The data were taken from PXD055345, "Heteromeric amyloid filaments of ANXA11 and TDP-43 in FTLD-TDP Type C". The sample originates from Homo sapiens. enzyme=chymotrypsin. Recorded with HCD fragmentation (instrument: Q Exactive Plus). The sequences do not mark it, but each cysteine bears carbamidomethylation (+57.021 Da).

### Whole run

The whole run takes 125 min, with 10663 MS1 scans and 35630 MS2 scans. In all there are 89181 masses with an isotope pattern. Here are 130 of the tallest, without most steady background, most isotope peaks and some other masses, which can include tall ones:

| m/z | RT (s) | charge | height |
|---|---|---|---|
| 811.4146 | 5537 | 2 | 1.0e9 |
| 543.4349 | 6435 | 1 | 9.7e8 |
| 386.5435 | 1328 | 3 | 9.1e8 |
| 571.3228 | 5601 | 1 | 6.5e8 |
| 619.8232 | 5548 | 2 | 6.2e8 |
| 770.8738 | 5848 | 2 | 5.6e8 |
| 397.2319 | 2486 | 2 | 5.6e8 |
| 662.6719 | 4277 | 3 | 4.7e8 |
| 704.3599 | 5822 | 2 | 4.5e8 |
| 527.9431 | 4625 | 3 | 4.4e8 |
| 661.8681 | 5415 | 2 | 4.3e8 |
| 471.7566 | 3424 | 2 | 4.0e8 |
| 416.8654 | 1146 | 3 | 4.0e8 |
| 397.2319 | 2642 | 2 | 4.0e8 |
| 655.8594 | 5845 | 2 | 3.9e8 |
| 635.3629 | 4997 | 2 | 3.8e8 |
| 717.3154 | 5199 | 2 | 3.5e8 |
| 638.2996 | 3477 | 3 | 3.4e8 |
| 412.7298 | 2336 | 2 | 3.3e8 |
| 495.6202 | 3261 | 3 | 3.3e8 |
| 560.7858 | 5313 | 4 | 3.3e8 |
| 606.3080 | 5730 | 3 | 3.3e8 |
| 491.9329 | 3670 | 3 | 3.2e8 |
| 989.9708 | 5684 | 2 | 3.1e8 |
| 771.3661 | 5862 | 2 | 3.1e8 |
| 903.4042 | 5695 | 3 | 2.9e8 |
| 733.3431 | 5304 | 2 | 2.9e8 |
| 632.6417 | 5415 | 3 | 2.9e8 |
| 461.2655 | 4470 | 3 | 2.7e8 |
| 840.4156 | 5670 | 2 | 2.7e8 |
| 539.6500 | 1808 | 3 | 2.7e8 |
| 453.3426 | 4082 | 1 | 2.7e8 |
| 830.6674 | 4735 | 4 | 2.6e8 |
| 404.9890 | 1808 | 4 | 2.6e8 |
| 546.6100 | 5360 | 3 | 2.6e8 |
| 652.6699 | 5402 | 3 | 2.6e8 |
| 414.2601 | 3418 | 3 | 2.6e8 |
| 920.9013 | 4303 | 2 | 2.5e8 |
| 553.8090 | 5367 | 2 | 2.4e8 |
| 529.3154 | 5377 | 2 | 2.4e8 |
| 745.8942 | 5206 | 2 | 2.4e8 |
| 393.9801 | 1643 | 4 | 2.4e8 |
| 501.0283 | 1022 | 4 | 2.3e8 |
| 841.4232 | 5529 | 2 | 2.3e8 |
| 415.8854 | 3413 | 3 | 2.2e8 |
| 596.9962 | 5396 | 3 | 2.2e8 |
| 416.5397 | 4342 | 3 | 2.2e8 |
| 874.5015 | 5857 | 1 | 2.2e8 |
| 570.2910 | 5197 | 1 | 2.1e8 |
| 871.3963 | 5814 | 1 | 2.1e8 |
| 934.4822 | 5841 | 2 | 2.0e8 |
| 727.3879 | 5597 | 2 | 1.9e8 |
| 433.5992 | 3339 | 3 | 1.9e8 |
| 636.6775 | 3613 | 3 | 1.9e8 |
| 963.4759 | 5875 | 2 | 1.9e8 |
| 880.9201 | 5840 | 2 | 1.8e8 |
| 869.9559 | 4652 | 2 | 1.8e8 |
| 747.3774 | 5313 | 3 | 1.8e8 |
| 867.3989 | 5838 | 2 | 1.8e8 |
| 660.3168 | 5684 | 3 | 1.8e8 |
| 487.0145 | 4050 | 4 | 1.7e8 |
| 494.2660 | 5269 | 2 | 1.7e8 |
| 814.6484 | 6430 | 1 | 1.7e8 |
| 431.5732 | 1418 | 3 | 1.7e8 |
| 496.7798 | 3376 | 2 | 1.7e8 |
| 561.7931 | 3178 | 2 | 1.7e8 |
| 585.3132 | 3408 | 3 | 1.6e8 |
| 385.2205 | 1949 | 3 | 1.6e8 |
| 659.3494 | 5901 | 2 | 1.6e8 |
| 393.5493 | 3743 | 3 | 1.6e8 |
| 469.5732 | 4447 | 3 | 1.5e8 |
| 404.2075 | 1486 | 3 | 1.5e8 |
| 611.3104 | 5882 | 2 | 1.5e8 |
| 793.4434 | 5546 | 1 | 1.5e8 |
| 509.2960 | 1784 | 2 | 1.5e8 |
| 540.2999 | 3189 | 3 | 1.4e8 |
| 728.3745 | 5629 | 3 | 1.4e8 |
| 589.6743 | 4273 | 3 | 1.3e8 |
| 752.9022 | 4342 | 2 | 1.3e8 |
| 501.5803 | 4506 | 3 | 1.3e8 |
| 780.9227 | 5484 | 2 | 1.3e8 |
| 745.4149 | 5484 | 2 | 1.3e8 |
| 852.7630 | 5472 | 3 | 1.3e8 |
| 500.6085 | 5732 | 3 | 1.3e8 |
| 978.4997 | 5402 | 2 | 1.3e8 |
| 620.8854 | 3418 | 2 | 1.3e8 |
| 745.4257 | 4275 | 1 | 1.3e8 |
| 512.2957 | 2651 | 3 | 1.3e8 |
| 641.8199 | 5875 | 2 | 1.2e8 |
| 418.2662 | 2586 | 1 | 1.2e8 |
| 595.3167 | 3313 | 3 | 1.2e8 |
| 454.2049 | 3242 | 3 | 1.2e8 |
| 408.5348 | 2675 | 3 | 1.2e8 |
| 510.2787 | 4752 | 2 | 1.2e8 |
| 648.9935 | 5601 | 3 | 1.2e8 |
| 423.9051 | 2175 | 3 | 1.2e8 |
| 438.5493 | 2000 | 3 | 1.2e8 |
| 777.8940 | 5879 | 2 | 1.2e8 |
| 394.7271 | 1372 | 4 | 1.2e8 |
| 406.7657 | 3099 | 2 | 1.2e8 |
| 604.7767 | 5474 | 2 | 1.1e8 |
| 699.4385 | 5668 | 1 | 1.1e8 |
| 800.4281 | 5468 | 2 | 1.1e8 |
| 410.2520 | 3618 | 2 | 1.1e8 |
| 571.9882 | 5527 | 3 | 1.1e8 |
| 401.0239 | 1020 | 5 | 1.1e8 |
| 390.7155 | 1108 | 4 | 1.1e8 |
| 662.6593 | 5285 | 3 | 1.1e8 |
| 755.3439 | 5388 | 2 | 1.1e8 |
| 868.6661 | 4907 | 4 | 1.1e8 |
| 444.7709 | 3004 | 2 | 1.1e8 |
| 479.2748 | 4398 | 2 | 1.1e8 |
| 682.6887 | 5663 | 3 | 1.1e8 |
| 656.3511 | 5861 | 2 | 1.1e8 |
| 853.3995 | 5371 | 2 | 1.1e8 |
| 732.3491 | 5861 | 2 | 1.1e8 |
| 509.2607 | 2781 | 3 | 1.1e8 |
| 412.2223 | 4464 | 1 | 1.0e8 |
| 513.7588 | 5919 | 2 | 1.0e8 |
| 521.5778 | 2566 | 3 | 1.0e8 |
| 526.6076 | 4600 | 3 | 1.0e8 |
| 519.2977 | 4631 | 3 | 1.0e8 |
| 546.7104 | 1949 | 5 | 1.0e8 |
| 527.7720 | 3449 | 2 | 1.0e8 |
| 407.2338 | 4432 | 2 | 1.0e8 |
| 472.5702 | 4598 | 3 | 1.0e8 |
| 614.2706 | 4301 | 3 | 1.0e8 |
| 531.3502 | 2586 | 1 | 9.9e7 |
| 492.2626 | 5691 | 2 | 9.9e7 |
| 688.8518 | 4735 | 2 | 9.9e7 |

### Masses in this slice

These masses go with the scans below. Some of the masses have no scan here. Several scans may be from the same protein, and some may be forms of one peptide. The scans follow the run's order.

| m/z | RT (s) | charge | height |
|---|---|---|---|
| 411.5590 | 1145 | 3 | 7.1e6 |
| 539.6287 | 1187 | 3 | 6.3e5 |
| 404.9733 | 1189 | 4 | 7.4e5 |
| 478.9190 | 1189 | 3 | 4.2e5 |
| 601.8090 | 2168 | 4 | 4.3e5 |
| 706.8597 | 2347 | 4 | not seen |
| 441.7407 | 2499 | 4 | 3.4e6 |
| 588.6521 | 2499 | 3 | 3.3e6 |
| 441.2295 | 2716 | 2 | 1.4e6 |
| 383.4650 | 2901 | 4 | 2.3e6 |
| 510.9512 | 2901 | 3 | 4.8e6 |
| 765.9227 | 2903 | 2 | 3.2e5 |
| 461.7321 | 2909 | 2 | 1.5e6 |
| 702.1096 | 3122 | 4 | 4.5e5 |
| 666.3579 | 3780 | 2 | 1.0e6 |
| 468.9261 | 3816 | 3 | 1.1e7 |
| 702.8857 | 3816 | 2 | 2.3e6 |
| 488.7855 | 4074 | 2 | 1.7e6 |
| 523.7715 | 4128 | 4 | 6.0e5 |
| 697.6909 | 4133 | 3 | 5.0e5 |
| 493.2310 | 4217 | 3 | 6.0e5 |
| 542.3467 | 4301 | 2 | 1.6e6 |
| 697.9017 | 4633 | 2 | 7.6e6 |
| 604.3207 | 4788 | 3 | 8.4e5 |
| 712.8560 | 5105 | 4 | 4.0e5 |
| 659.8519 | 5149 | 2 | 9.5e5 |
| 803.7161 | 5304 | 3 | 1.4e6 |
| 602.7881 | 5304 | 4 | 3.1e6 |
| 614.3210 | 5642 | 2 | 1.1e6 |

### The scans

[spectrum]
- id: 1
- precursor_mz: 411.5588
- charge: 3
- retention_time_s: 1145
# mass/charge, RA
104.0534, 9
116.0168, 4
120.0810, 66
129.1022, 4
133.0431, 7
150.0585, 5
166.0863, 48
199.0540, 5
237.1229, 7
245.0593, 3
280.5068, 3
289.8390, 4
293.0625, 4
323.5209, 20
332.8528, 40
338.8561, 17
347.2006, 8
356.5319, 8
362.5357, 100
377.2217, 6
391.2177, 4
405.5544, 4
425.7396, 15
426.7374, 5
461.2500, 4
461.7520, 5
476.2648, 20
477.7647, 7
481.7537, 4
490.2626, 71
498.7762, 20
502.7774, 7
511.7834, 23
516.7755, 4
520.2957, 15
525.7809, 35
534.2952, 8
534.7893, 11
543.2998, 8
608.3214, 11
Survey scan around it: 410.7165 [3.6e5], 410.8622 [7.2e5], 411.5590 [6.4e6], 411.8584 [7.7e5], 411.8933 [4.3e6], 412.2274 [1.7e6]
ID: GGRNRRVAEAF
Estimated confidence: very likely
From: Glycerol-3-phosphate dehydrogenase 1-like protein (GPD1L, Q8N335)
Ion assignments: 120.0810 [imm(F)]; 166.0863 [y1]; 237.1229 [y2]; 405.5544 [p-H2O 3+]; 425.7396 [b8-NH3 2+]; 490.2626 [b9-NH3 2+]; 498.7762 [b9 2+]; 525.7809 [b10-NH3 2+]; 534.2952 [b10 2+]

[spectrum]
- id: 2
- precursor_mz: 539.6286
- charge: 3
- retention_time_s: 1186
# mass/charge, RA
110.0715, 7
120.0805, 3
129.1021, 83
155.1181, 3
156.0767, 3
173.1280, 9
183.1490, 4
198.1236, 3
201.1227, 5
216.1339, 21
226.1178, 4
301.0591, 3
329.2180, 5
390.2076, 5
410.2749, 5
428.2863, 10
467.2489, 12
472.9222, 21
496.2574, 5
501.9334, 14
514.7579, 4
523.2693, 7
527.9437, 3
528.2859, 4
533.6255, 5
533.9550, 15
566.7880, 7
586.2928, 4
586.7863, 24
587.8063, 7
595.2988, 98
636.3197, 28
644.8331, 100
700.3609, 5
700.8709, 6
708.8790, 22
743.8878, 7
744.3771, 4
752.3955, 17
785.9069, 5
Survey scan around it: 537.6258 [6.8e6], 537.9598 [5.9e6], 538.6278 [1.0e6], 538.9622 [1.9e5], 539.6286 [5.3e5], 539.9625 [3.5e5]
ID: LSKVGSPSSRIDRTN
Estimated confidence: near certain
From: Acylphosphatase-2 (ACYP2, P14621)
Ion assignments: 173.1280 [a2]; 198.1236 [internal-SK-H2O]; 201.1227 [b2]; 216.1339 [internal-SK]; 329.2180 [b3]; 390.2076 [y3]; 410.2749 [b4-H2O]; 428.2863 [b4]; 472.9222 [y13 3+]; 501.9334 [y14 3+]; 514.7579 [y9-NH3 2+]; 523.2693 [y9 2+]; 533.6255 [p-H2O 3+]; 533.9550 [p-NH3 3+]; 566.7880 [y10 2+]; 586.2928 [y11-H2O 2+]; 586.7863 [y11-NH3 2+]; 595.2988 [y11 2+]; 636.3197 [y12-NH3 2+]; 644.8331 [y12 2+]; 700.3609 [y13-NH3 2+]; 708.8790 [y13 2+]; 743.8878 [y14-NH3 2+]; 752.3955 [y14 2+]

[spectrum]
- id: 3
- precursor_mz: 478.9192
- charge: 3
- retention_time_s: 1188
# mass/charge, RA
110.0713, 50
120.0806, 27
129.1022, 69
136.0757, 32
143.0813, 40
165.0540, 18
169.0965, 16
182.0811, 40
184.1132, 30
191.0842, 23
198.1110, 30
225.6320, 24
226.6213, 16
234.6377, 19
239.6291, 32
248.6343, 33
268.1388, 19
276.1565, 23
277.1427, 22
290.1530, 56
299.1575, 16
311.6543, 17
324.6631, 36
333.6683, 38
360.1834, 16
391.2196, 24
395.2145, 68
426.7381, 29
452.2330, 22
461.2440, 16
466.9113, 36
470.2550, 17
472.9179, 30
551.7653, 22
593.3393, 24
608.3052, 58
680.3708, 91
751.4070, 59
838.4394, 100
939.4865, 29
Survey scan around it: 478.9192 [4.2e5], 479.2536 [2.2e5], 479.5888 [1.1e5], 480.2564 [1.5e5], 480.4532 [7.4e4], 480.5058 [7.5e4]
ID: RTHTTSASARALY
Estimated confidence: near certain
From: Phenylalanine--tRNA ligase alpha subunit (FARSA, Q9Y285)
Ion assignments: 110.0713 [imm(H)]; 136.0757 [imm(Y)]; 182.0811 [y1]; 198.1110 [b3 2+]; 239.6291 [b4-H2O 2+]; 248.6343 [b4 2+]; 290.1530 [b5-H2O 2+]; 299.1575 [b5 2+]; 333.6683 [b6-H2O 2+]; 395.2145 [b3]; 461.2440 [y9-H2O 2+]; 472.9179 [p-H2O 3+]; 593.3393 [y5]; 680.3708 [y6]; 751.4070 [y7]; 838.4394 [y8]; 939.4865 [y9]

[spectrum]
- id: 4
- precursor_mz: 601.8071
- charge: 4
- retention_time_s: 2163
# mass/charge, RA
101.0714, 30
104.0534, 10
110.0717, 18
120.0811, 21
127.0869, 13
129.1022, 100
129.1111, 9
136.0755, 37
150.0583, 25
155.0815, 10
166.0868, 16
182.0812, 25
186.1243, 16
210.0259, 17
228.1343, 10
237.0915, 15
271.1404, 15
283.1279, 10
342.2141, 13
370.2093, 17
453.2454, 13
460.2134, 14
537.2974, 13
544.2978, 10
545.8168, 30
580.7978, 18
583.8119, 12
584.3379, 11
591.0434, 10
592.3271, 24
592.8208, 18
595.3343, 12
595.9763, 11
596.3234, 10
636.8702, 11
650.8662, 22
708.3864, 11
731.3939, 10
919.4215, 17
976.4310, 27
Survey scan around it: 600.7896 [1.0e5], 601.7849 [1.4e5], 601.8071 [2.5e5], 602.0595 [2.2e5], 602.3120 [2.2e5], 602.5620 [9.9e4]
ID: VKNTSKGTVTGQVQGPEDKVNSM
Estimated confidence: very likely
From: Acylphosphatase-2 (ACYP2, P14621)
Ion assignments: 101.0714 [imm(Q)]; 104.0534 [imm(M)]; 150.0583 [y1]; 237.0915 [y2]; 342.2141 [b3]; 460.2134 [y8 2+]; 537.2974 [b11 2+]; 592.3271 [b12-H2O 2+]; 592.8208 [b12-NH3 2+]; 650.8662 [b13 2+]; 919.4215 [y8]

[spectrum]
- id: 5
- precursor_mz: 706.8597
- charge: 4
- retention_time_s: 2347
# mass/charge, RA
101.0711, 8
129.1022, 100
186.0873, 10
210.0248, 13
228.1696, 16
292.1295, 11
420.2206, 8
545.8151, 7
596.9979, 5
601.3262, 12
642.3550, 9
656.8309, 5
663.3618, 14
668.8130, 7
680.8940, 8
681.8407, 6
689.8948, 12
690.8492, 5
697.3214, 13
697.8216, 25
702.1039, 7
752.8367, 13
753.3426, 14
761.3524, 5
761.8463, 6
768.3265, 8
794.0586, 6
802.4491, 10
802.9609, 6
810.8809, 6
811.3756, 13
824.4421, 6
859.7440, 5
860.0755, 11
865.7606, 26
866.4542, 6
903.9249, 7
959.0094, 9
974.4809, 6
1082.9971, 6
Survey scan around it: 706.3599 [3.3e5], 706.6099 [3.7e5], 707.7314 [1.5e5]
ID: VKNTSKGTVTGQVQGPEDKVNSM[+15.9949]KSW with an M+3 precursor
Estimated confidence: likely
Other contenders: VKNTSKGTVTGQVQ[+0.9840]GPEDKVNSM[+15.9949]KSW with an M+2 precursor - long shot
From: Acylphosphatase-2 (ACYP2, P14621)
Ion assignments for the leading candidate: 101.0711 [imm(Q)]; 228.1696 [b2]; 292.1295 [y2]; 420.2206 [y3]; 601.3262 [b12 2+]; 642.3550 [b13-NH3 2+]; 668.8130 [y11 2+]; 697.3214 [y12 2+]; 697.8216 [y12 2+ isotope]; 752.8367 [y13-NH3 2+]; 753.3426 [y13-NH3 2+ isotope]; 761.3524 [y13 2+]; 768.3265 [y6]; 810.8809 [y14 2+]; 811.3756 [y14 2+ isotope]

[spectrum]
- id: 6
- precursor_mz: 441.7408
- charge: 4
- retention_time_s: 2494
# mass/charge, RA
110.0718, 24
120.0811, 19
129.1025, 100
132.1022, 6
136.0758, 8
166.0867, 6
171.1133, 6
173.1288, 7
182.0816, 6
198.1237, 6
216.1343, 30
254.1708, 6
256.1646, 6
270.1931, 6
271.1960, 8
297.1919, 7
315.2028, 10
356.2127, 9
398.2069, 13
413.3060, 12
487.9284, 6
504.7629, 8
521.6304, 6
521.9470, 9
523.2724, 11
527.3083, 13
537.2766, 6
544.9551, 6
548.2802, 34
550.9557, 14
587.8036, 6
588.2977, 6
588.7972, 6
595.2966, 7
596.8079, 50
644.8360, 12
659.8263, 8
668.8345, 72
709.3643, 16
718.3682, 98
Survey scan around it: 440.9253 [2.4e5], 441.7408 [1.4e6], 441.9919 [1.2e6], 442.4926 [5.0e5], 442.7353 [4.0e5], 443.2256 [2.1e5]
Compared with scan 2, the neutral mass is about 147.07 Da heavier. Shifted by that mass, divided by the ion's charge: that scan's y3 to 537.2766 (y4 here), y9 2+ to 596.8079 (y10 2+ here), y11 2+ to 668.8345 (y12 2+ here), y12 2+ to 718.3682 (y13 2+ here), y13 3+ to 521.9470 (y14 3+ here).
ID: LSKVGSPSSRIDRTNF
Estimated confidence: near certain
From: Acylphosphatase-2 (ACYP2, P14621)
Ion assignments: 120.0811 [imm(F)]; 166.0867 [y1]; 173.1288 [a2]; 198.1237 [internal-SK-H2O]; 216.1343 [internal-SK]; 270.1931 [internal-RI]; 297.1919 [internal-SKV-H2O]; 315.2028 [internal-SKV]; 398.2069 [y10 3+]; 504.7629 [y8 2+]; 521.9470 [y14 3+]; 537.2766 [y4]; 548.2802 [y9 2+]; 550.9557 [y15 3+]; 587.8036 [y10-H2O 2+]; 588.2977 [y10-NH3 2+]; 588.7972 [y10-NH3 2+ isotope]; 596.8079 [y10 2+]; 659.8263 [y12-H2O 2+]; 668.8345 [y12 2+]; 709.3643 [y13-H2O 2+]; 718.3682 [y13 2+]

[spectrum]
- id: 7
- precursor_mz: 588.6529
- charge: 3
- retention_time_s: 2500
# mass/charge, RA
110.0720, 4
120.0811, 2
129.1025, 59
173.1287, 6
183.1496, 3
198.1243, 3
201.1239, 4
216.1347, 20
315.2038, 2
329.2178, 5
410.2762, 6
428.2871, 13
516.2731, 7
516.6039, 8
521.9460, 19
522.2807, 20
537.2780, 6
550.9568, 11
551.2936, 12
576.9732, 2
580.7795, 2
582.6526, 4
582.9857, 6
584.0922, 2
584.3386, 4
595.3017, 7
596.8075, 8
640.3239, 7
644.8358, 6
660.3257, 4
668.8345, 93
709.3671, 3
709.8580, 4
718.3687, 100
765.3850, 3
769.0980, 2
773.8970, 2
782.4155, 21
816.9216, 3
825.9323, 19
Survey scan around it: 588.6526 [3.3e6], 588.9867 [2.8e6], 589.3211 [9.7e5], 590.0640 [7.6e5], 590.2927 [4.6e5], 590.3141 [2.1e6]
Same neutral mass as scan 6, at another charge and at about the same time. Shared peaks include scan 6's y4, y10 2+, y12 2+, y13 2+, y14 3+ and y15 3+.
ID: LSKVGSPSSRIDRTNF
Estimated confidence: near certain
From: Acylphosphatase-2 (ACYP2, P14621)
Ion assignments: 120.0811 [imm(F)]; 173.1287 [a2]; 198.1243 [internal-SK-H2O]; 201.1239 [b2]; 216.1347 [internal-SK]; 315.2038 [internal-SKV]; 329.2178 [b3]; 410.2762 [b4-H2O]; 428.2871 [b4]; 521.9460 [y14 3+]; 522.2807 [y14 3+ isotope]; 537.2780 [y4]; 550.9568 [y15 3+]; 551.2936 [y15 3+ isotope]; 582.6526 [p-H2O 3+]; 582.9857 [p-H2O 3+ isotope]; 596.8075 [y10 2+]; 640.3239 [y11 2+]; 660.3257 [y12-NH3 2+]; 668.8345 [y12 2+]; 709.3671 [y13-H2O 2+]; 709.8580 [y13-NH3 2+]; 718.3687 [y13 2+]; 765.3850 [y6]; 773.8970 [y14-NH3 2+]; 782.4155 [y14 2+]; 816.9216 [y15-H2O 2+]; 825.9323 [y15 2+]

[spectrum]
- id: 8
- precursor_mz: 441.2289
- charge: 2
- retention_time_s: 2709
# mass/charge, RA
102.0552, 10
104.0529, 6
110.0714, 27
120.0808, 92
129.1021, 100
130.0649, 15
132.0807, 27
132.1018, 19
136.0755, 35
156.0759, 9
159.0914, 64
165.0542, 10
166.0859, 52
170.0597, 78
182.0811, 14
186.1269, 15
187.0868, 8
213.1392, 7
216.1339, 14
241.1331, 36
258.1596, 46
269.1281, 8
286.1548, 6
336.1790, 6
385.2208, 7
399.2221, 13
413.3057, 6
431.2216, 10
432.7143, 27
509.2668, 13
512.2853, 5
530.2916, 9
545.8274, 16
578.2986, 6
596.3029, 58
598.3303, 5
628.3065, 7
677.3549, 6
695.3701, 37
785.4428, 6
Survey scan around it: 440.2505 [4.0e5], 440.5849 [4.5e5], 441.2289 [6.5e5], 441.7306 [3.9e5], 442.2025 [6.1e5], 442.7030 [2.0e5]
ID: WVSKGSAF
Estimated confidence: very likely
From: Phenylalanine--tRNA ligase alpha subunit (FARSA, Q9Y285)
Ion assignments: 120.0808 [imm(F)]; 159.0914 [imm(W)]; 166.0859 [y1]; 216.1339 [internal-SK]; 258.1596 [a2]; 286.1548 [b2]; 432.7143 [p-NH3 2+]; 509.2668 [y5]; 596.3029 [y6]; 628.3065 [b6-NH3]; 677.3549 [y7-H2O]; 695.3701 [y7]

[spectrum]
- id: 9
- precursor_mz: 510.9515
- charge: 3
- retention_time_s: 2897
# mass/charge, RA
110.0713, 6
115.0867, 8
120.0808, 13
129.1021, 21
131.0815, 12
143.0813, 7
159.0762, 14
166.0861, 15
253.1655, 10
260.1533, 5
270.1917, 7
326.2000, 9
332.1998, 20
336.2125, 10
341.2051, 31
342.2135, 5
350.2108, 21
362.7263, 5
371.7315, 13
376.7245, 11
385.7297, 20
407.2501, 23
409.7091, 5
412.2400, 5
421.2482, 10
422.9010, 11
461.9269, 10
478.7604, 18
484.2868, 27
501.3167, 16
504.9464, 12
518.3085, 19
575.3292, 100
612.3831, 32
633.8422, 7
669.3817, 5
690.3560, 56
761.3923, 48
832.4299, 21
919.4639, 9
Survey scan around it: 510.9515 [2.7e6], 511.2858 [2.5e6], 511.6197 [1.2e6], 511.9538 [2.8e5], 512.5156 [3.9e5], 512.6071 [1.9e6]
ID: IRVDKSAADGPRVF
Estimated confidence: near certain
From: Phenylalanine--tRNA ligase alpha subunit (FARSA, Q9Y285)
Ion assignments: 115.0867 [internal-AA-CO]; 120.0808 [imm(F)]; 131.0815 [internal-SA-CO]; 143.0813 [internal-AA]; 159.0762 [internal-SA]; 166.0861 [y1]; 253.1655 [b2-NH3]; 270.1917 [b2]; 341.2051 [b6-H2O 2+]; 350.2108 [b6 2+]; 376.7245 [b7-H2O 2+]; 385.7297 [b7 2+]; 412.2400 [b8-H2O 2+]; 478.7604 [b9 2+]; 484.2868 [b4]; 504.9464 [p-H2O 3+]; 518.3085 [y4]; 575.3292 [y5]; 612.3831 [b5]; 633.8422 [b12 2+]; 690.3560 [y6]; 761.3923 [y7]; 832.4299 [y8]; 919.4639 [y9]

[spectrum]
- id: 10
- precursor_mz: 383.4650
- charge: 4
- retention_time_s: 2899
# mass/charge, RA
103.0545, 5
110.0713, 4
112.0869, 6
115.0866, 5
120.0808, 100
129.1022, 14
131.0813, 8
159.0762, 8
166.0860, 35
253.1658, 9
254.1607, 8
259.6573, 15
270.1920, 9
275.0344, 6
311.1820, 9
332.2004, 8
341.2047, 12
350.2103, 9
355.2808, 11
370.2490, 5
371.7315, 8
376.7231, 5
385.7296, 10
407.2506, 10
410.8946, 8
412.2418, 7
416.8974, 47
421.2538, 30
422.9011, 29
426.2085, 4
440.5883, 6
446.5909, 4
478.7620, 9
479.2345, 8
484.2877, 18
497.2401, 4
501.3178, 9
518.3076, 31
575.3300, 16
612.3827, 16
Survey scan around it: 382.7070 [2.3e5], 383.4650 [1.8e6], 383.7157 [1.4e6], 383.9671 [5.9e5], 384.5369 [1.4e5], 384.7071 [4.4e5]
Same neutral mass as scan 9, in a different charge state and at about the same time. The peaks in common include scan 9's b4, b5, b6 2+, b7 2+, b9 2+, y1, y4 and y5.
ID: IRVDKSAADGPRVF
Estimated confidence: near certain
From: Phenylalanine--tRNA ligase alpha subunit (FARSA, Q9Y285)
Ion assignments: 112.0869 [imm(R-NH3)]; 120.0808 [imm(F)]; 131.0813 [internal-SA-CO]; 159.0762 [internal-SA]; 166.0860 [y1]; 253.1658 [b2-NH3]; 254.1607 [internal-PR]; 259.6573 [y4 2+]; 270.1920 [b2]; 311.1820 [internal-GPR]; 341.2047 [b6-H2O 2+]; 350.2103 [b6 2+]; 376.7231 [b7-H2O 2+]; 385.7296 [b7 2+]; 412.2418 [b8-H2O 2+]; 421.2538 [y3]; 422.9011 [b12 3+]; 426.2085 [internal-DGPR]; 478.7620 [b9 2+]; 484.2877 [b4]; 518.3076 [y4]; 575.3300 [y5]; 612.3827 [b5]

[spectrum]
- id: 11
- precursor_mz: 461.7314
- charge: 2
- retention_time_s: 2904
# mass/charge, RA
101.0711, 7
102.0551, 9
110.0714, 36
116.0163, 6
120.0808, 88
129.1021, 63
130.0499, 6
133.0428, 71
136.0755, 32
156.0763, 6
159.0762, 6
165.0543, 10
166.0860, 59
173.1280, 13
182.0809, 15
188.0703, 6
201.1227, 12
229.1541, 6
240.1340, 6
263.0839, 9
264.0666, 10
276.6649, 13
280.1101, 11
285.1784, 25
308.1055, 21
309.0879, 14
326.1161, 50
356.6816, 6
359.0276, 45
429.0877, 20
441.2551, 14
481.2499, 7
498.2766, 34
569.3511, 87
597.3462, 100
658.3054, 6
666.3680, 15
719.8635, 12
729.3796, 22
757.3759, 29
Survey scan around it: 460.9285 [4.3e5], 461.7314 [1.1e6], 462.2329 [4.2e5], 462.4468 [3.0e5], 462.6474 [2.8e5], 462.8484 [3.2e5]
ID: GRVQGVCF
Estimated confidence: near certain
From: Acylphosphatase-2 (ACYP2, P14621)
Ion assignments: 101.0711 [imm(Q)]; 120.0808 [imm(F)]; 133.0428 [imm(C(cam))]; 166.0860 [y1]; 308.1055 [y2-H2O]; 326.1161 [y2]; 441.2551 [b4]; 481.2499 [b5-NH3]; 498.2766 [b5]; 569.3511 [a6]; 597.3462 [b6]; 729.3796 [a7]; 757.3759 [b7]

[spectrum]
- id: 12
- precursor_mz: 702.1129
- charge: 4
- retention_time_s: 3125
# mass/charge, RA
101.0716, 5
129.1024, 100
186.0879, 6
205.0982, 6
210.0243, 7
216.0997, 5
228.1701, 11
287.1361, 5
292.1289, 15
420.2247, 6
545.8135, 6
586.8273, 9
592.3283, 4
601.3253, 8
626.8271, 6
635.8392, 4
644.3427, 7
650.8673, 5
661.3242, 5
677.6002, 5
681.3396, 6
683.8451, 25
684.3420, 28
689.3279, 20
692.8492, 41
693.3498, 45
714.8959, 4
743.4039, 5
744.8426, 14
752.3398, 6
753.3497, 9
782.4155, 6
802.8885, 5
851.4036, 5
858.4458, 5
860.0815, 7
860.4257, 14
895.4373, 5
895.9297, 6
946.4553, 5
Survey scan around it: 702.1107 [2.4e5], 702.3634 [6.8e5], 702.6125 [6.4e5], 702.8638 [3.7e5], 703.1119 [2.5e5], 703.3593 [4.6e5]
ID: VKNTSKGTVTGQVQGPEDKVNSMKSW
Estimated confidence: very likely
From: Acylphosphatase-2 (ACYP2, P14621)
Ion assignments: 101.0716 [imm(Q)]; 205.0982 [y1]; 228.1701 [b2]; 287.1361 [internal-TGQ]; 292.1289 [y2]; 420.2247 [y3]; 592.3283 [b12-H2O 2+]; 601.3253 [b12 2+]; 650.8673 [b13 2+]; 689.3279 [y12 2+]; 714.8959 [b14 2+]; 743.4039 [b15 2+]; 744.8426 [y13-NH3 2+]; 752.3398 [y6]; 753.3497 [y13 2+]; 802.8885 [y14 2+]; 851.4036 [y7]; 860.0815 [y24 3+]; 895.4373 [y16 2+]

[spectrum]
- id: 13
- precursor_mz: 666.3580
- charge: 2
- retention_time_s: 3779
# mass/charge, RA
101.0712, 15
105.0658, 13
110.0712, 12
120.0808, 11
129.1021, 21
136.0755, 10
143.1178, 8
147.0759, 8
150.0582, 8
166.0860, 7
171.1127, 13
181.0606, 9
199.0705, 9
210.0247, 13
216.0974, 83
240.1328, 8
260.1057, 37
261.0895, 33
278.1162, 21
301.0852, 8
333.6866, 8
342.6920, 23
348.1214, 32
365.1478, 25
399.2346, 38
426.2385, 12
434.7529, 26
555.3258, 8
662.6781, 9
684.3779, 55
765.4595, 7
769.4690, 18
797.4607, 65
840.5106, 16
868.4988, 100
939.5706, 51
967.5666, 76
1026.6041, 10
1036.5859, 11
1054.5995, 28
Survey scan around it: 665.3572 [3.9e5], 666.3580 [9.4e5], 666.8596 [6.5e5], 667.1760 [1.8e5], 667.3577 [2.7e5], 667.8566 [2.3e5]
ID: RQLNTAIAVSQM
Estimated confidence: near certain
From: Huntingtin-interacting protein 1-related protein (HIP1R, O75146)
Ion assignments: 101.0712 [imm(Q)]; 143.1178 [internal-AV-CO]; 150.0582 [y1]; 171.1127 [internal-AV]; 216.0974 [internal-NT]; 260.1057 [y2-H2O]; 261.0895 [y2-NH3]; 278.1162 [y2]; 333.6866 [b6-H2O 2+]; 342.6920 [b6 2+]; 348.1214 [y3-NH3]; 365.1478 [y3]; 399.2346 [b7 2+]; 426.2385 [b8-NH3 2+]; 434.7529 [b8 2+]; 684.3779 [b6]; 769.4690 [a7]; 797.4607 [b7]; 868.4988 [b8]; 939.5706 [a9]; 967.5666 [b9]; 1026.6041 [a10]; 1036.5859 [b10-H2O]; 1054.5995 [b10]

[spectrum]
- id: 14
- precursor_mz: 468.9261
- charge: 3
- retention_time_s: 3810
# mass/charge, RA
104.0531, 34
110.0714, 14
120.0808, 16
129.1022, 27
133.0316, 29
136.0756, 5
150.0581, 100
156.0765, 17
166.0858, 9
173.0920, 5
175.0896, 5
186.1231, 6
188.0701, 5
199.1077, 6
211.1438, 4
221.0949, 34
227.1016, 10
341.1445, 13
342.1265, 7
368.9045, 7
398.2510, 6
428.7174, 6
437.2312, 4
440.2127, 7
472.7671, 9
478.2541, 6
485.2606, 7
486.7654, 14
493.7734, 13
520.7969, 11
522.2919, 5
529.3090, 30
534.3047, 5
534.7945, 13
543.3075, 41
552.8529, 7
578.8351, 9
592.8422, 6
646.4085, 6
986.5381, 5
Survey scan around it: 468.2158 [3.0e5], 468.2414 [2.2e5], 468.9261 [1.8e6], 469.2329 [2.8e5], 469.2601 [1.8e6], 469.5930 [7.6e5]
ID: LPGHKLPENVVAM
Estimated confidence: near certain
From: Glycerol-3-phosphate dehydrogenase 1-like protein (GPD1L, Q8N335)
Ion assignments: 104.0531 [imm(M)]; 110.0714 [imm(H)]; 150.0581 [y1]; 199.1077 [internal-PE-CO]; 211.1438 [b2]; 221.0949 [y2]; 227.1016 [internal-PE]; 341.1445 [internal-PEN]; 440.2127 [internal-PENV]; 485.2606 [b9-NH3 2+]; 493.7734 [b9 2+]; 534.3047 [b10-H2O 2+]; 534.7945 [b10-NH3 2+]; 543.3075 [b10 2+]; 592.8422 [b11 2+]; 646.4085 [b6]; 986.5381 [b9]

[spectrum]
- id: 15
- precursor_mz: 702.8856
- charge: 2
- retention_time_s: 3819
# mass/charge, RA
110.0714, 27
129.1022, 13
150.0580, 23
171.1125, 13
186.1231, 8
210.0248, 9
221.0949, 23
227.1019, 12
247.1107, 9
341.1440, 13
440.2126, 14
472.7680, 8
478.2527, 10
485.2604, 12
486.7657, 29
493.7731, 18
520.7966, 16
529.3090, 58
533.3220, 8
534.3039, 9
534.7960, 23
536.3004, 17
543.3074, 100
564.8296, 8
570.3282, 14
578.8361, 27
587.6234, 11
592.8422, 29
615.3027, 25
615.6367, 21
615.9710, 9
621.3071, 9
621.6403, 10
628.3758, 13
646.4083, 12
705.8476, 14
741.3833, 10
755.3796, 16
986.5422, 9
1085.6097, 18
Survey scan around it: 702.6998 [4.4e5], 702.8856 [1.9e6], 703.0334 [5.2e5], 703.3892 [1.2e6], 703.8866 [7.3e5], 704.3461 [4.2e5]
Same neutral mass as scan 14, at another charge and at about the same time. Recurring here: that scan's b6, b9, b9 2+, b10 2+, b11 2+, y1 and y2.
ID: LPGHKLPENVVAM
Estimated confidence: near certain
From: Glycerol-3-phosphate dehydrogenase 1-like protein (GPD1L, Q8N335)
Ion assignments: 110.0714 [imm(H)]; 150.0580 [y1]; 171.1125 [internal-VA]; 221.0949 [y2]; 227.1019 [internal-PE]; 341.1440 [internal-PEN]; 440.2126 [internal-PENV]; 485.2604 [b9-NH3 2+]; 493.7731 [b9 2+]; 533.3220 [b5]; 534.3039 [b10-H2O 2+]; 534.7960 [b10-NH3 2+]; 543.3074 [b10 2+]; 592.8422 [b11 2+]; 646.4083 [b6]; 986.5422 [b9]; 1085.6097 [b10]

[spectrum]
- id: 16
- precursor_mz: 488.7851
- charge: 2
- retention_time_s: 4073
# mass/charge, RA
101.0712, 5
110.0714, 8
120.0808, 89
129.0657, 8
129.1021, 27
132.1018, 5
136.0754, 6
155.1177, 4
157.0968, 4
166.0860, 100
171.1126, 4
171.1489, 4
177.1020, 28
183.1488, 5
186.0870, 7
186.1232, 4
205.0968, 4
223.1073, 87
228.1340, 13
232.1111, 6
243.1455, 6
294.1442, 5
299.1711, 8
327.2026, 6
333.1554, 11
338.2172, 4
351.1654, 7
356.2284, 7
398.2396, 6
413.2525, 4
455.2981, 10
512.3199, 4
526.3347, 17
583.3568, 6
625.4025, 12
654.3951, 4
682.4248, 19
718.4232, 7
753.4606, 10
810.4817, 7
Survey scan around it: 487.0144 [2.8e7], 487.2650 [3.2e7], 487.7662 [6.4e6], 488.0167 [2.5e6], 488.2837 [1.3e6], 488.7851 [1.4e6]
ID: KNIVAVGAGF with an M+1 precursor
Estimated confidence: near certain
From: Glycerol-3-phosphate dehydrogenase 1-like protein (GPD1L, Q8N335)
Ion assignments: 101.0712 [internal-GA-CO]; 120.0808 [imm(F)]; 129.0657 [internal-GA]; 129.1021 [internal-VG-CO]; 157.0968 [internal-VG]; 166.0860 [y1]; 171.1126 [internal-VA]; 186.0870 [internal-GAG]; 205.0968 [y2-H2O]; 223.1073 [y2]; 228.1340 [internal-NI]; 243.1455 [b2]; 294.1442 [y3]; 299.1711 [internal-AVGA]; 327.2026 [internal-NIV]; 333.1554 [y4-H2O]; 338.2172 [b3-H2O]; 351.1654 [y4]; 356.2284 [b3]; 398.2396 [internal-NIVA]; 455.2981 [b4]; 526.3347 [b5]; 625.4025 [b6]; 682.4248 [b7]; 753.4606 [b8]; 810.4817 [b9]

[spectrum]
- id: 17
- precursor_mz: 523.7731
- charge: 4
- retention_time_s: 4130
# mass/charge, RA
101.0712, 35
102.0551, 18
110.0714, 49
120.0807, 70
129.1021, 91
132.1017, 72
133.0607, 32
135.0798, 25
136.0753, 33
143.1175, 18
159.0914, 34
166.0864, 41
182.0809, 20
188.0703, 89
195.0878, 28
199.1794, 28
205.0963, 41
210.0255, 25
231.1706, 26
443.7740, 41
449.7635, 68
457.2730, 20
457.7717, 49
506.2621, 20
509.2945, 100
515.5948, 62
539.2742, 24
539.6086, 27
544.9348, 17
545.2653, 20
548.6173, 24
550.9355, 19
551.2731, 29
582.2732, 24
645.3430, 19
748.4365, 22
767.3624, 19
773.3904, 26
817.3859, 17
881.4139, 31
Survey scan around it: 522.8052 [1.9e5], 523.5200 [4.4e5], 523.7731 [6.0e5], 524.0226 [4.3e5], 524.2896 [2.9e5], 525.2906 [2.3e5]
ID: GHVEHTSQGAKWVDTQVVL with an M+1 precursor
Estimated confidence: very likely
From: Glycogen phosphorylase, muscle form (PYGM, P11217)
Ion assignments: 101.0712 [imm(Q)]; 102.0551 [imm(E)]; 110.0714 [imm(H)]; 132.1017 [y1]; 159.0914 [imm(W)]; 195.0878 [b2]; 231.1706 [y2]; 545.2653 [b15 3+]; 817.3859 [b15 2+]; 881.4139 [b16 2+]

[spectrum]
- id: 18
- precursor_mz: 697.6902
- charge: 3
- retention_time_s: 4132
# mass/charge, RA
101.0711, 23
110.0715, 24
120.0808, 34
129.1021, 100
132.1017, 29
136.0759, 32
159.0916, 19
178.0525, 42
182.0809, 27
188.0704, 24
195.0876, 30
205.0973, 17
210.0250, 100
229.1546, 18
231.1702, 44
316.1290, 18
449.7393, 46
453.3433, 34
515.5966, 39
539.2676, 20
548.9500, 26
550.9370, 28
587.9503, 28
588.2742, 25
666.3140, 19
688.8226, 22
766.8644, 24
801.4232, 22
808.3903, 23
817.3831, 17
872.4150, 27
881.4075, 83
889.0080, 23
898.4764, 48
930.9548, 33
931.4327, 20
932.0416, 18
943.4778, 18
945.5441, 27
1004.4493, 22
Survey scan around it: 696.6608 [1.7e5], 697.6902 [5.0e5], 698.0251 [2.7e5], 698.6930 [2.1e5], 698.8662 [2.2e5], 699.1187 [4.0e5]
ID: GHVEHTSQGAKWVDTQVVL
Estimated confidence: very likely
From: Glycogen phosphorylase, muscle form (PYGM, P11217)
Ion assignments: 101.0711 [imm(Q)]; 110.0715 [imm(H)]; 132.1017 [y1]; 159.0916 [imm(W)]; 195.0876 [b2]; 231.1702 [y2]; 766.8644 [b14 2+]; 808.3903 [b15-H2O 2+]; 817.3831 [b15 2+]; 872.4150 [b16-H2O 2+]; 881.4075 [b16 2+]; 930.9548 [b17 2+]; 1004.4493 [b10]

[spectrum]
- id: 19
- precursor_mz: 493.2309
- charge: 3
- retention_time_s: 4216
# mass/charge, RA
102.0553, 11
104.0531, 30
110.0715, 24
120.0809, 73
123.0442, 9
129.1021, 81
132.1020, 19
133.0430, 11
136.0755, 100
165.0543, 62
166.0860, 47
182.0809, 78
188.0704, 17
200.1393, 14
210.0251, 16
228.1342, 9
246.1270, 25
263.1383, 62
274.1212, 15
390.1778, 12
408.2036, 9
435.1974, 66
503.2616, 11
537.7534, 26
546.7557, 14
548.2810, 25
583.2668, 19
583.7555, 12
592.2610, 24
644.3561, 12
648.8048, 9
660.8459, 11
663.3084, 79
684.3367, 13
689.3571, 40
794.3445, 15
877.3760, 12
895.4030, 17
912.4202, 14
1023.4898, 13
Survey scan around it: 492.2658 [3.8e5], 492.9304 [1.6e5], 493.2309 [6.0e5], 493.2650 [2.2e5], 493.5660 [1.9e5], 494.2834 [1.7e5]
ID: RYDIDMTKCIY
Estimated confidence: near certain
From: NADH dehydrogenase [ubiquinone] iron-sulfur protein 8, mitochondrial (NDUFS8, O00217)
Ion assignments: 104.0531 [imm(M)]; 133.0430 [imm(C(cam))]; 136.0755 [imm(Y)]; 182.0809 [y1]; 246.1270 [internal-CI-CO]; 274.1212 [internal-CI]; 390.1778 [internal-TKC]; 435.1974 [b3]; 503.2616 [internal-TKCI]; 548.2810 [b4]; 583.7555 [b9-NH3 2+]; 592.2610 [b9 2+]; 648.8048 [b10 2+]; 663.3084 [b5]; 684.3367 [y5]; 794.3445 [b6]; 895.4030 [b7]; 1023.4898 [b8]

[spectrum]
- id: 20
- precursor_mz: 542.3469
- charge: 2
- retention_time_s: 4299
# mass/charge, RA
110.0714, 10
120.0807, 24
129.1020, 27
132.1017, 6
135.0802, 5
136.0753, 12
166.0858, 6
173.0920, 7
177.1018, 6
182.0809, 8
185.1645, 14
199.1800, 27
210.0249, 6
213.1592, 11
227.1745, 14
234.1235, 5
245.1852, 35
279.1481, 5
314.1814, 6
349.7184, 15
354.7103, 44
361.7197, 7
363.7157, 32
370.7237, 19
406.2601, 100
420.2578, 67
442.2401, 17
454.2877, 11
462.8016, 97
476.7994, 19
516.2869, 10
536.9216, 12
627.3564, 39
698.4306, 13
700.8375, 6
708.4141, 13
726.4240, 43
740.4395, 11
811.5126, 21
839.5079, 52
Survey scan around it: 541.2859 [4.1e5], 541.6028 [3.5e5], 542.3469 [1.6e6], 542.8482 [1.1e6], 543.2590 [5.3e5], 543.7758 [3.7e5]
ID: GRLDGKVIIL
Estimated confidence: near certain
From: Dehydrogenase/reductase SDR family member 6 (BDH2, Q9BUT1)
Ion assignments: 132.1017 [y1]; 185.1645 [internal-VI-CO]; 213.1592 [internal-VI]; 227.1745 [y2-H2O]; 245.1852 [y2]; 314.1814 [b6 2+]; 354.7103 [b7-H2O 2+]; 363.7157 [b7 2+]; 420.2578 [b8 2+]; 442.2401 [b4]; 476.7994 [b9 2+]; 627.3564 [b6]; 698.4306 [a7]; 708.4141 [b7-H2O]; 726.4240 [b7]; 811.5126 [a8]; 839.5079 [b8]

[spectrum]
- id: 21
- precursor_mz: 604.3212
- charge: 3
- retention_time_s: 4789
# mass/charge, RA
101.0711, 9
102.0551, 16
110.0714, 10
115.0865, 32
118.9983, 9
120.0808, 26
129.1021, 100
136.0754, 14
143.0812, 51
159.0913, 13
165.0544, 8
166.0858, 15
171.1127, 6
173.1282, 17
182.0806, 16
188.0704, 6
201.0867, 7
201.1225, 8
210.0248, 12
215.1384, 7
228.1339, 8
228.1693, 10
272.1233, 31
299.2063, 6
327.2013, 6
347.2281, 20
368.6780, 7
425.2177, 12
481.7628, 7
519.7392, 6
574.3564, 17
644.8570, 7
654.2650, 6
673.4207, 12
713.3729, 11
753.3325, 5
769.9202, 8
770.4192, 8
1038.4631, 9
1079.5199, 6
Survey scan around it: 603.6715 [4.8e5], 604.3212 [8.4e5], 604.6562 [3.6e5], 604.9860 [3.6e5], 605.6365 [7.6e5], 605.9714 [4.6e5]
ID: AAELGMEHQAVVGAVKSL with an M+1 precursor
Estimated confidence: very likely
From: Phenylalanine--tRNA ligase alpha subunit (FARSA, Q9Y285)
Ion assignments: 101.0711 [imm(Q)]; 102.0551 [imm(E)]; 110.0714 [imm(H)]; 115.0865 [a2]; 143.0812 [b2]; 201.1225 [y2-H2O]; 215.1384 [y4-NH3 2+]; 228.1339 [internal-VGA]; 272.1233 [b3]; 299.2063 [internal-AVK]; 327.2013 [internal-AVVG]; 347.2281 [y3]; 519.7392 [b10 2+]; 574.3564 [y6]; 673.4207 [y7]; 713.3729 [y14 2+]; 769.9202 [y15 2+]; 770.4192 [y15 2+ isotope]; 1038.4631 [b10]

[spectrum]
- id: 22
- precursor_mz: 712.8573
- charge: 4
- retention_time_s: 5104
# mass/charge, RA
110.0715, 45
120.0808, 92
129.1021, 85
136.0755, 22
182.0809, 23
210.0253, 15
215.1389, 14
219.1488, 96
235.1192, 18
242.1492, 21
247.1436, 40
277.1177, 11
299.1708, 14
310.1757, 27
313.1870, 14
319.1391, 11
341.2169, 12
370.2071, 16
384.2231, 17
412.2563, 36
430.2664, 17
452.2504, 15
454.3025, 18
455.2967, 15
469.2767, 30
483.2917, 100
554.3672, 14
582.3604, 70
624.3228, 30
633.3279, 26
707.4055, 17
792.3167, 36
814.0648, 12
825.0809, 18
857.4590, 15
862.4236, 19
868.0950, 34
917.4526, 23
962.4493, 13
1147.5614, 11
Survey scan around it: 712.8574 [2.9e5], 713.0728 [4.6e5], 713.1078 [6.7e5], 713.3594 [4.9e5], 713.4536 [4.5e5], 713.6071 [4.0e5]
ID: VFEETVN[+0.9840]GRKLTDIINNDHENVKY
Estimated confidence: long shot
Other contenders: VFEETVNGRKLTDIINN[+0.9840]DHENVKY - long shot; VFEETVNGRKLTDIIN[+0.9840]NDHENVKY - long shot; VFEETVNGRKLTDIINNDHEN[+0.9840]VKY - long shot
From: Glycerol-3-phosphate dehydrogenase 1-like protein (GPD1L, Q8N335), if the peptide is right
Ion assignments for the leading candidate: 110.0715 [imm(H)]; 120.0808 [imm(F)]; 136.0755 [imm(Y)]; 182.0809 [y1]; 219.1488 [a2]; 247.1436 [b2]; 310.1757 [y2]; 341.2169 [internal-IIN]; 814.0648 [b21 3+]; 825.0809 [y21 3+]; 868.0950 [y22 3+]

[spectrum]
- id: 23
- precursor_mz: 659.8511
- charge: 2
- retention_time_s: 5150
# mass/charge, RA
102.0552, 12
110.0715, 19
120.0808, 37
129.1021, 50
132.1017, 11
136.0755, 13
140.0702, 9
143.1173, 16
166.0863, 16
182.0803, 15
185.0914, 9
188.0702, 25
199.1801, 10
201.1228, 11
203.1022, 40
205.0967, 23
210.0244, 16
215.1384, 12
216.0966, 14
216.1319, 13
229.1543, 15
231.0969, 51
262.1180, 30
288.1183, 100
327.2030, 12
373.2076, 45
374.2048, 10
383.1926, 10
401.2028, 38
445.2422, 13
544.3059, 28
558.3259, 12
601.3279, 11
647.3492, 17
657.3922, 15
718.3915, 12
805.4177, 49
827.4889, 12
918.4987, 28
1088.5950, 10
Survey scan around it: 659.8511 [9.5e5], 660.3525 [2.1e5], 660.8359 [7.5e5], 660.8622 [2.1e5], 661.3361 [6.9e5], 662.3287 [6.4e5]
ID: TEGLISASKAVGW
Estimated confidence: near certain
From: Huntingtin-interacting protein 1-related protein (HIP1R, O75146) (or a close relative)
Ion assignments: 102.0552 [imm(E)]; 201.1228 [internal-IS]; 203.1022 [a2]; 205.0967 [y1]; 216.1319 [internal-SK]; 231.0969 [b2]; 262.1180 [y2]; 288.1183 [b3]; 373.2076 [a4]; 374.2048 [internal-SASK]; 383.1926 [b4-H2O]; 401.2028 [b4]; 647.3492 [y6]; 718.3915 [y7]; 805.4177 [y8]; 918.4987 [y9]

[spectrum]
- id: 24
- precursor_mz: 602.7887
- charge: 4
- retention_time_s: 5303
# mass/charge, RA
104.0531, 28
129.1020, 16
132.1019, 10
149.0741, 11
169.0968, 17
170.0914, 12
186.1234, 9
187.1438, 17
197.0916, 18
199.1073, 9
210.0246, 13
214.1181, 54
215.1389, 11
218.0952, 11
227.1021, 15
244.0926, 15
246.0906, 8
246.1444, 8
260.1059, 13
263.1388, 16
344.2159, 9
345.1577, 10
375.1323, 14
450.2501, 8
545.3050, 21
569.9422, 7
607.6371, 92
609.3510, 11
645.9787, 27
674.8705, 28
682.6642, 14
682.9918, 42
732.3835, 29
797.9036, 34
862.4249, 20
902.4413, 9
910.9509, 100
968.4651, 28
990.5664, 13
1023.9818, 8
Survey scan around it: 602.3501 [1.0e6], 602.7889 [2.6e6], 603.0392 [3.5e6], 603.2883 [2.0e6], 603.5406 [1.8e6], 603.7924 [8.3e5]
ID: VNMQDPEMDMKSVTDRAARTL
Estimated confidence: near certain
From: NADH dehydrogenase [ubiquinone] iron-sulfur protein 8, mitochondrial (NDUFS8, O00217)
Ion assignments: 104.0531 [imm(M)]; 132.1019 [y1]; 186.1234 [a2]; 197.0916 [b2-NH3]; 199.1073 [internal-PE-CO]; 214.1181 [b2]; 215.1389 [y2-H2O]; 218.0952 [internal-NM-CO]; 227.1021 [internal-PE]; 244.0926 [internal-QD]; 246.0906 [internal-NM]; 260.1059 [internal-MQ]; 344.2159 [y6 2+]; 345.1577 [b3]; 375.1323 [internal-MQD]; 450.2501 [y12 3+]; 545.3050 [y10 2+]; 607.6371 [y16 3+]; 609.3510 [y11 2+]; 645.9787 [y17 3+]; 674.8705 [y12 2+]; 732.3835 [y13 2+]; 797.9036 [y14 2+]; 862.4249 [y15 2+]; 902.4413 [y16-NH3 2+]; 910.9509 [y16 2+]; 968.4651 [y17 2+]; 1023.9818 [y18-NH3 2+]

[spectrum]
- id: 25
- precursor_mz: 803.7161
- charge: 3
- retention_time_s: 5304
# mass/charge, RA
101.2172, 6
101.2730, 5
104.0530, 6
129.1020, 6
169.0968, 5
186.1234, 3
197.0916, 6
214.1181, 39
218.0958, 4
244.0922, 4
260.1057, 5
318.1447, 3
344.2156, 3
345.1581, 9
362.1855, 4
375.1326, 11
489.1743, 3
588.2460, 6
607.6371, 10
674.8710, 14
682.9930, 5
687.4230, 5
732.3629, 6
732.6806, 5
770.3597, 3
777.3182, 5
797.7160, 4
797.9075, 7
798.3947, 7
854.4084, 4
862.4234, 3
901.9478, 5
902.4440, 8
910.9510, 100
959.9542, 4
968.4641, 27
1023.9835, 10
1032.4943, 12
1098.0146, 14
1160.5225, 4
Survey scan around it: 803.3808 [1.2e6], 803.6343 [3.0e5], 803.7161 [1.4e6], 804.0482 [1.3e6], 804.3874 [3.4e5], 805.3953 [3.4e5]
ID: VNMQDPEMDMKSVTDRAARTL with an M+1 precursor
Estimated confidence: very likely
From: NADH dehydrogenase [ubiquinone] iron-sulfur protein 8, mitochondrial (NDUFS8, O00217)
Ion assignments: 104.0530 [imm(M)]; 186.1234 [a2]; 197.0916 [b2-NH3]; 214.1181 [b2]; 244.0922 [internal-QD]; 260.1057 [internal-MQ]; 344.2156 [y6 2+]; 345.1581 [b3]; 375.1326 [internal-MQD]; 489.1743 [internal-NMQD]; 588.2460 [b5]; 674.8710 [y12 2+]; 687.4230 [y6]; 770.3597 [y20 3+]; 797.9075 [y14 2+]; 862.4234 [y15 2+]; 901.9478 [y16-H2O 2+]; 902.4440 [y16-NH3 2+]; 910.9510 [y16 2+]; 959.9542 [y17-NH3 2+]; 968.4641 [y17 2+]; 1023.9835 [y18-NH3 2+]; 1032.4943 [y18 2+]; 1098.0146 [y19 2+]

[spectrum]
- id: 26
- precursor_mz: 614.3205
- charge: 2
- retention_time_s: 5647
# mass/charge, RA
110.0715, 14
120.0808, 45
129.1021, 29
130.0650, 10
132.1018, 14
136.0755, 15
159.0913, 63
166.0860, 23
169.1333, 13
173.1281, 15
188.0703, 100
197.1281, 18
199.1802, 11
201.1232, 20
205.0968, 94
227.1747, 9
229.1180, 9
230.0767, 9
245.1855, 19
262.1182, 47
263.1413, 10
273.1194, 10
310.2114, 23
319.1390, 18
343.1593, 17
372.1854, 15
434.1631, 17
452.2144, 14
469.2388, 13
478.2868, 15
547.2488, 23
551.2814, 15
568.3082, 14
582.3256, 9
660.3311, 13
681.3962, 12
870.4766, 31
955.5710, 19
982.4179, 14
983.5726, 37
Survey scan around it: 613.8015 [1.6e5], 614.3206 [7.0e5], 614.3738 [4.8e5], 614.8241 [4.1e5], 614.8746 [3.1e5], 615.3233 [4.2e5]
ID: VTGNPVIIDGGW
Estimated confidence: near certain
From: Dehydrogenase/reductase SDR family member 6 (BDH2, Q9BUT1)
Ion assignments: 159.0913 [imm(W)]; 169.1333 [internal-PV-CO]; 173.1281 [a2]; 197.1281 [internal-PV]; 199.1802 [internal-II-CO]; 201.1232 [b2]; 205.0968 [y1]; 227.1747 [internal-II]; 229.1180 [internal-ID]; 230.0767 [internal-DGG]; 262.1182 [y2]; 273.1194 [internal-TGN]; 310.2114 [internal-PVI]; 319.1390 [y3]; 343.1593 [internal-IDGG]; 372.1854 [b4]; 434.1631 [y4]; 452.2144 [b5-NH3]; 469.2388 [b5]; 547.2488 [y5]; 551.2814 [b6-NH3]; 568.3082 [b6]; 660.3311 [y6]; 681.3962 [b7]

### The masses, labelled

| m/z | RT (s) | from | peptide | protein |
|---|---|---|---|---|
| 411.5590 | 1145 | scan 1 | GGRNRRVAEAF | GPD1L |
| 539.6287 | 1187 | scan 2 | LSKVGSPSSRIDRTN | ACYP2 |
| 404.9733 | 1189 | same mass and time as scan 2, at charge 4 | LSKVGSPSSRIDRTN | ACYP2 |
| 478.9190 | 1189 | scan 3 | RTHTTSASARALY | FARSA |
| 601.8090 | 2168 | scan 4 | VKNTSKGTVTGQVQGPEDKVNSM | ACYP2 |
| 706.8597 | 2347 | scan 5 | VKNTSKGTVTGQVQGPEDKVNSM[+15.9949]KSW with an M+3 precursor (uncertain) | ACYP2 |
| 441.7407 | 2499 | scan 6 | LSKVGSPSSRIDRTNF | ACYP2 |
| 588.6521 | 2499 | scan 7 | LSKVGSPSSRIDRTNF | ACYP2 |
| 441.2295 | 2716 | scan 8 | WVSKGSAF | FARSA |
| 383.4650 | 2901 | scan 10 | IRVDKSAADGPRVF | FARSA |
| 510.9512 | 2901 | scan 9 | IRVDKSAADGPRVF | FARSA |
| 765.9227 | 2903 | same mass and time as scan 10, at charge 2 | IRVDKSAADGPRVF | FARSA |
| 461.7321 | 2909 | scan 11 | GRVQGVCF | ACYP2 |
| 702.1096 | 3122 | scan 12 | VKNTSKGTVTGQVQGPEDKVNSMKSW | ACYP2 |
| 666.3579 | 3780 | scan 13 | RQLNTAIAVSQM | HIP1R |
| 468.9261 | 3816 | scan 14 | LPGHKLPENVVAM | GPD1L |
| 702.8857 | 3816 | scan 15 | LPGHKLPENVVAM | GPD1L |
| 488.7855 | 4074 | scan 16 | KNIVAVGAGF with an M+1 precursor | GPD1L |
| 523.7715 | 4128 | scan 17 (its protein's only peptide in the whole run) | GHVEHTSQGAKWVDTQVVL with an M+1 precursor | PYGM (rests on one peptide) |
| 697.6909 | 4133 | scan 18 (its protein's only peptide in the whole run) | GHVEHTSQGAKWVDTQVVL | PYGM (rests on one peptide) |
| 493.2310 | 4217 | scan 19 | RYDIDMTKCIY | NDUFS8 |
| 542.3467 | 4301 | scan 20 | GRLDGKVIIL | BDH2 |
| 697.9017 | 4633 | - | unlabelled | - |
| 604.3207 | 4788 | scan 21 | AAELGMEHQAVVGAVKSL with an M+1 precursor | FARSA |
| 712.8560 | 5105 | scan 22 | VFEETVN[+0.9840]GRKLTDIINNDHENVKY (only a guess) | GPD1L, if the peptide is right |
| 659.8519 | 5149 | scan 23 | TEGLISASKAVGW | HIP1R (or a close relative) |
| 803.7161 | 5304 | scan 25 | VNMQDPEMDMKSVTDRAARTL with an M+1 precursor | NDUFS8 |
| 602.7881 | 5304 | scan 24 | VNMQDPEMDMKSVTDRAARTL | NDUFS8 |
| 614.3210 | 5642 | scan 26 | VTGNPVIIDGGW | BDH2 |

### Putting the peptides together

- Scans 1, 14, 15 and 16: 3 peptides of Glycerol-3-phosphate dehydrogenase 1-like protein (GPD1L, Q8N335). These scans cover residues 66-78, 206-215 and 269-279 of its 351 residues. Scan 22 may belong here too.
- Scans 2, 4, 5, 6, 7, 11 and 12: 5 peptides of Acylphosphatase-2 (ACYP2, P14621). These scans cover residues 16-23 and 40-81 of its 99 residues.
- Scans 3, 8, 9, 10 and 21: 4 peptides of Phenylalanine--tRNA ligase alpha subunit (FARSA, Q9Y285). These scans cover residues 27-44, 113-126, 174-181 and 325-337 of its 508 residues.
- Scans 13 and 23: 2 peptides of Huntingtin-interacting protein 1-related protein (HIP1R, O75146). These scans cover residues 195-206 and 869-881 of its 1068 residues. 1 of the peptides could also come from a close relative.
- Scans 19, 24 and 25: 2 peptides of NADH dehydrogenase [ubiquinone] iron-sulfur protein 8, mitochondrial (NDUFS8, O00217). These scans cover residues 39-59 and 142-152 of its 210 residues.
- Scans 20 and 26: 2 peptides of Dehydrogenase/reductase SDR family member 6 (BDH2, Q9BUT1). These scans cover residues 2-11 and 232-243 of its 245 residues.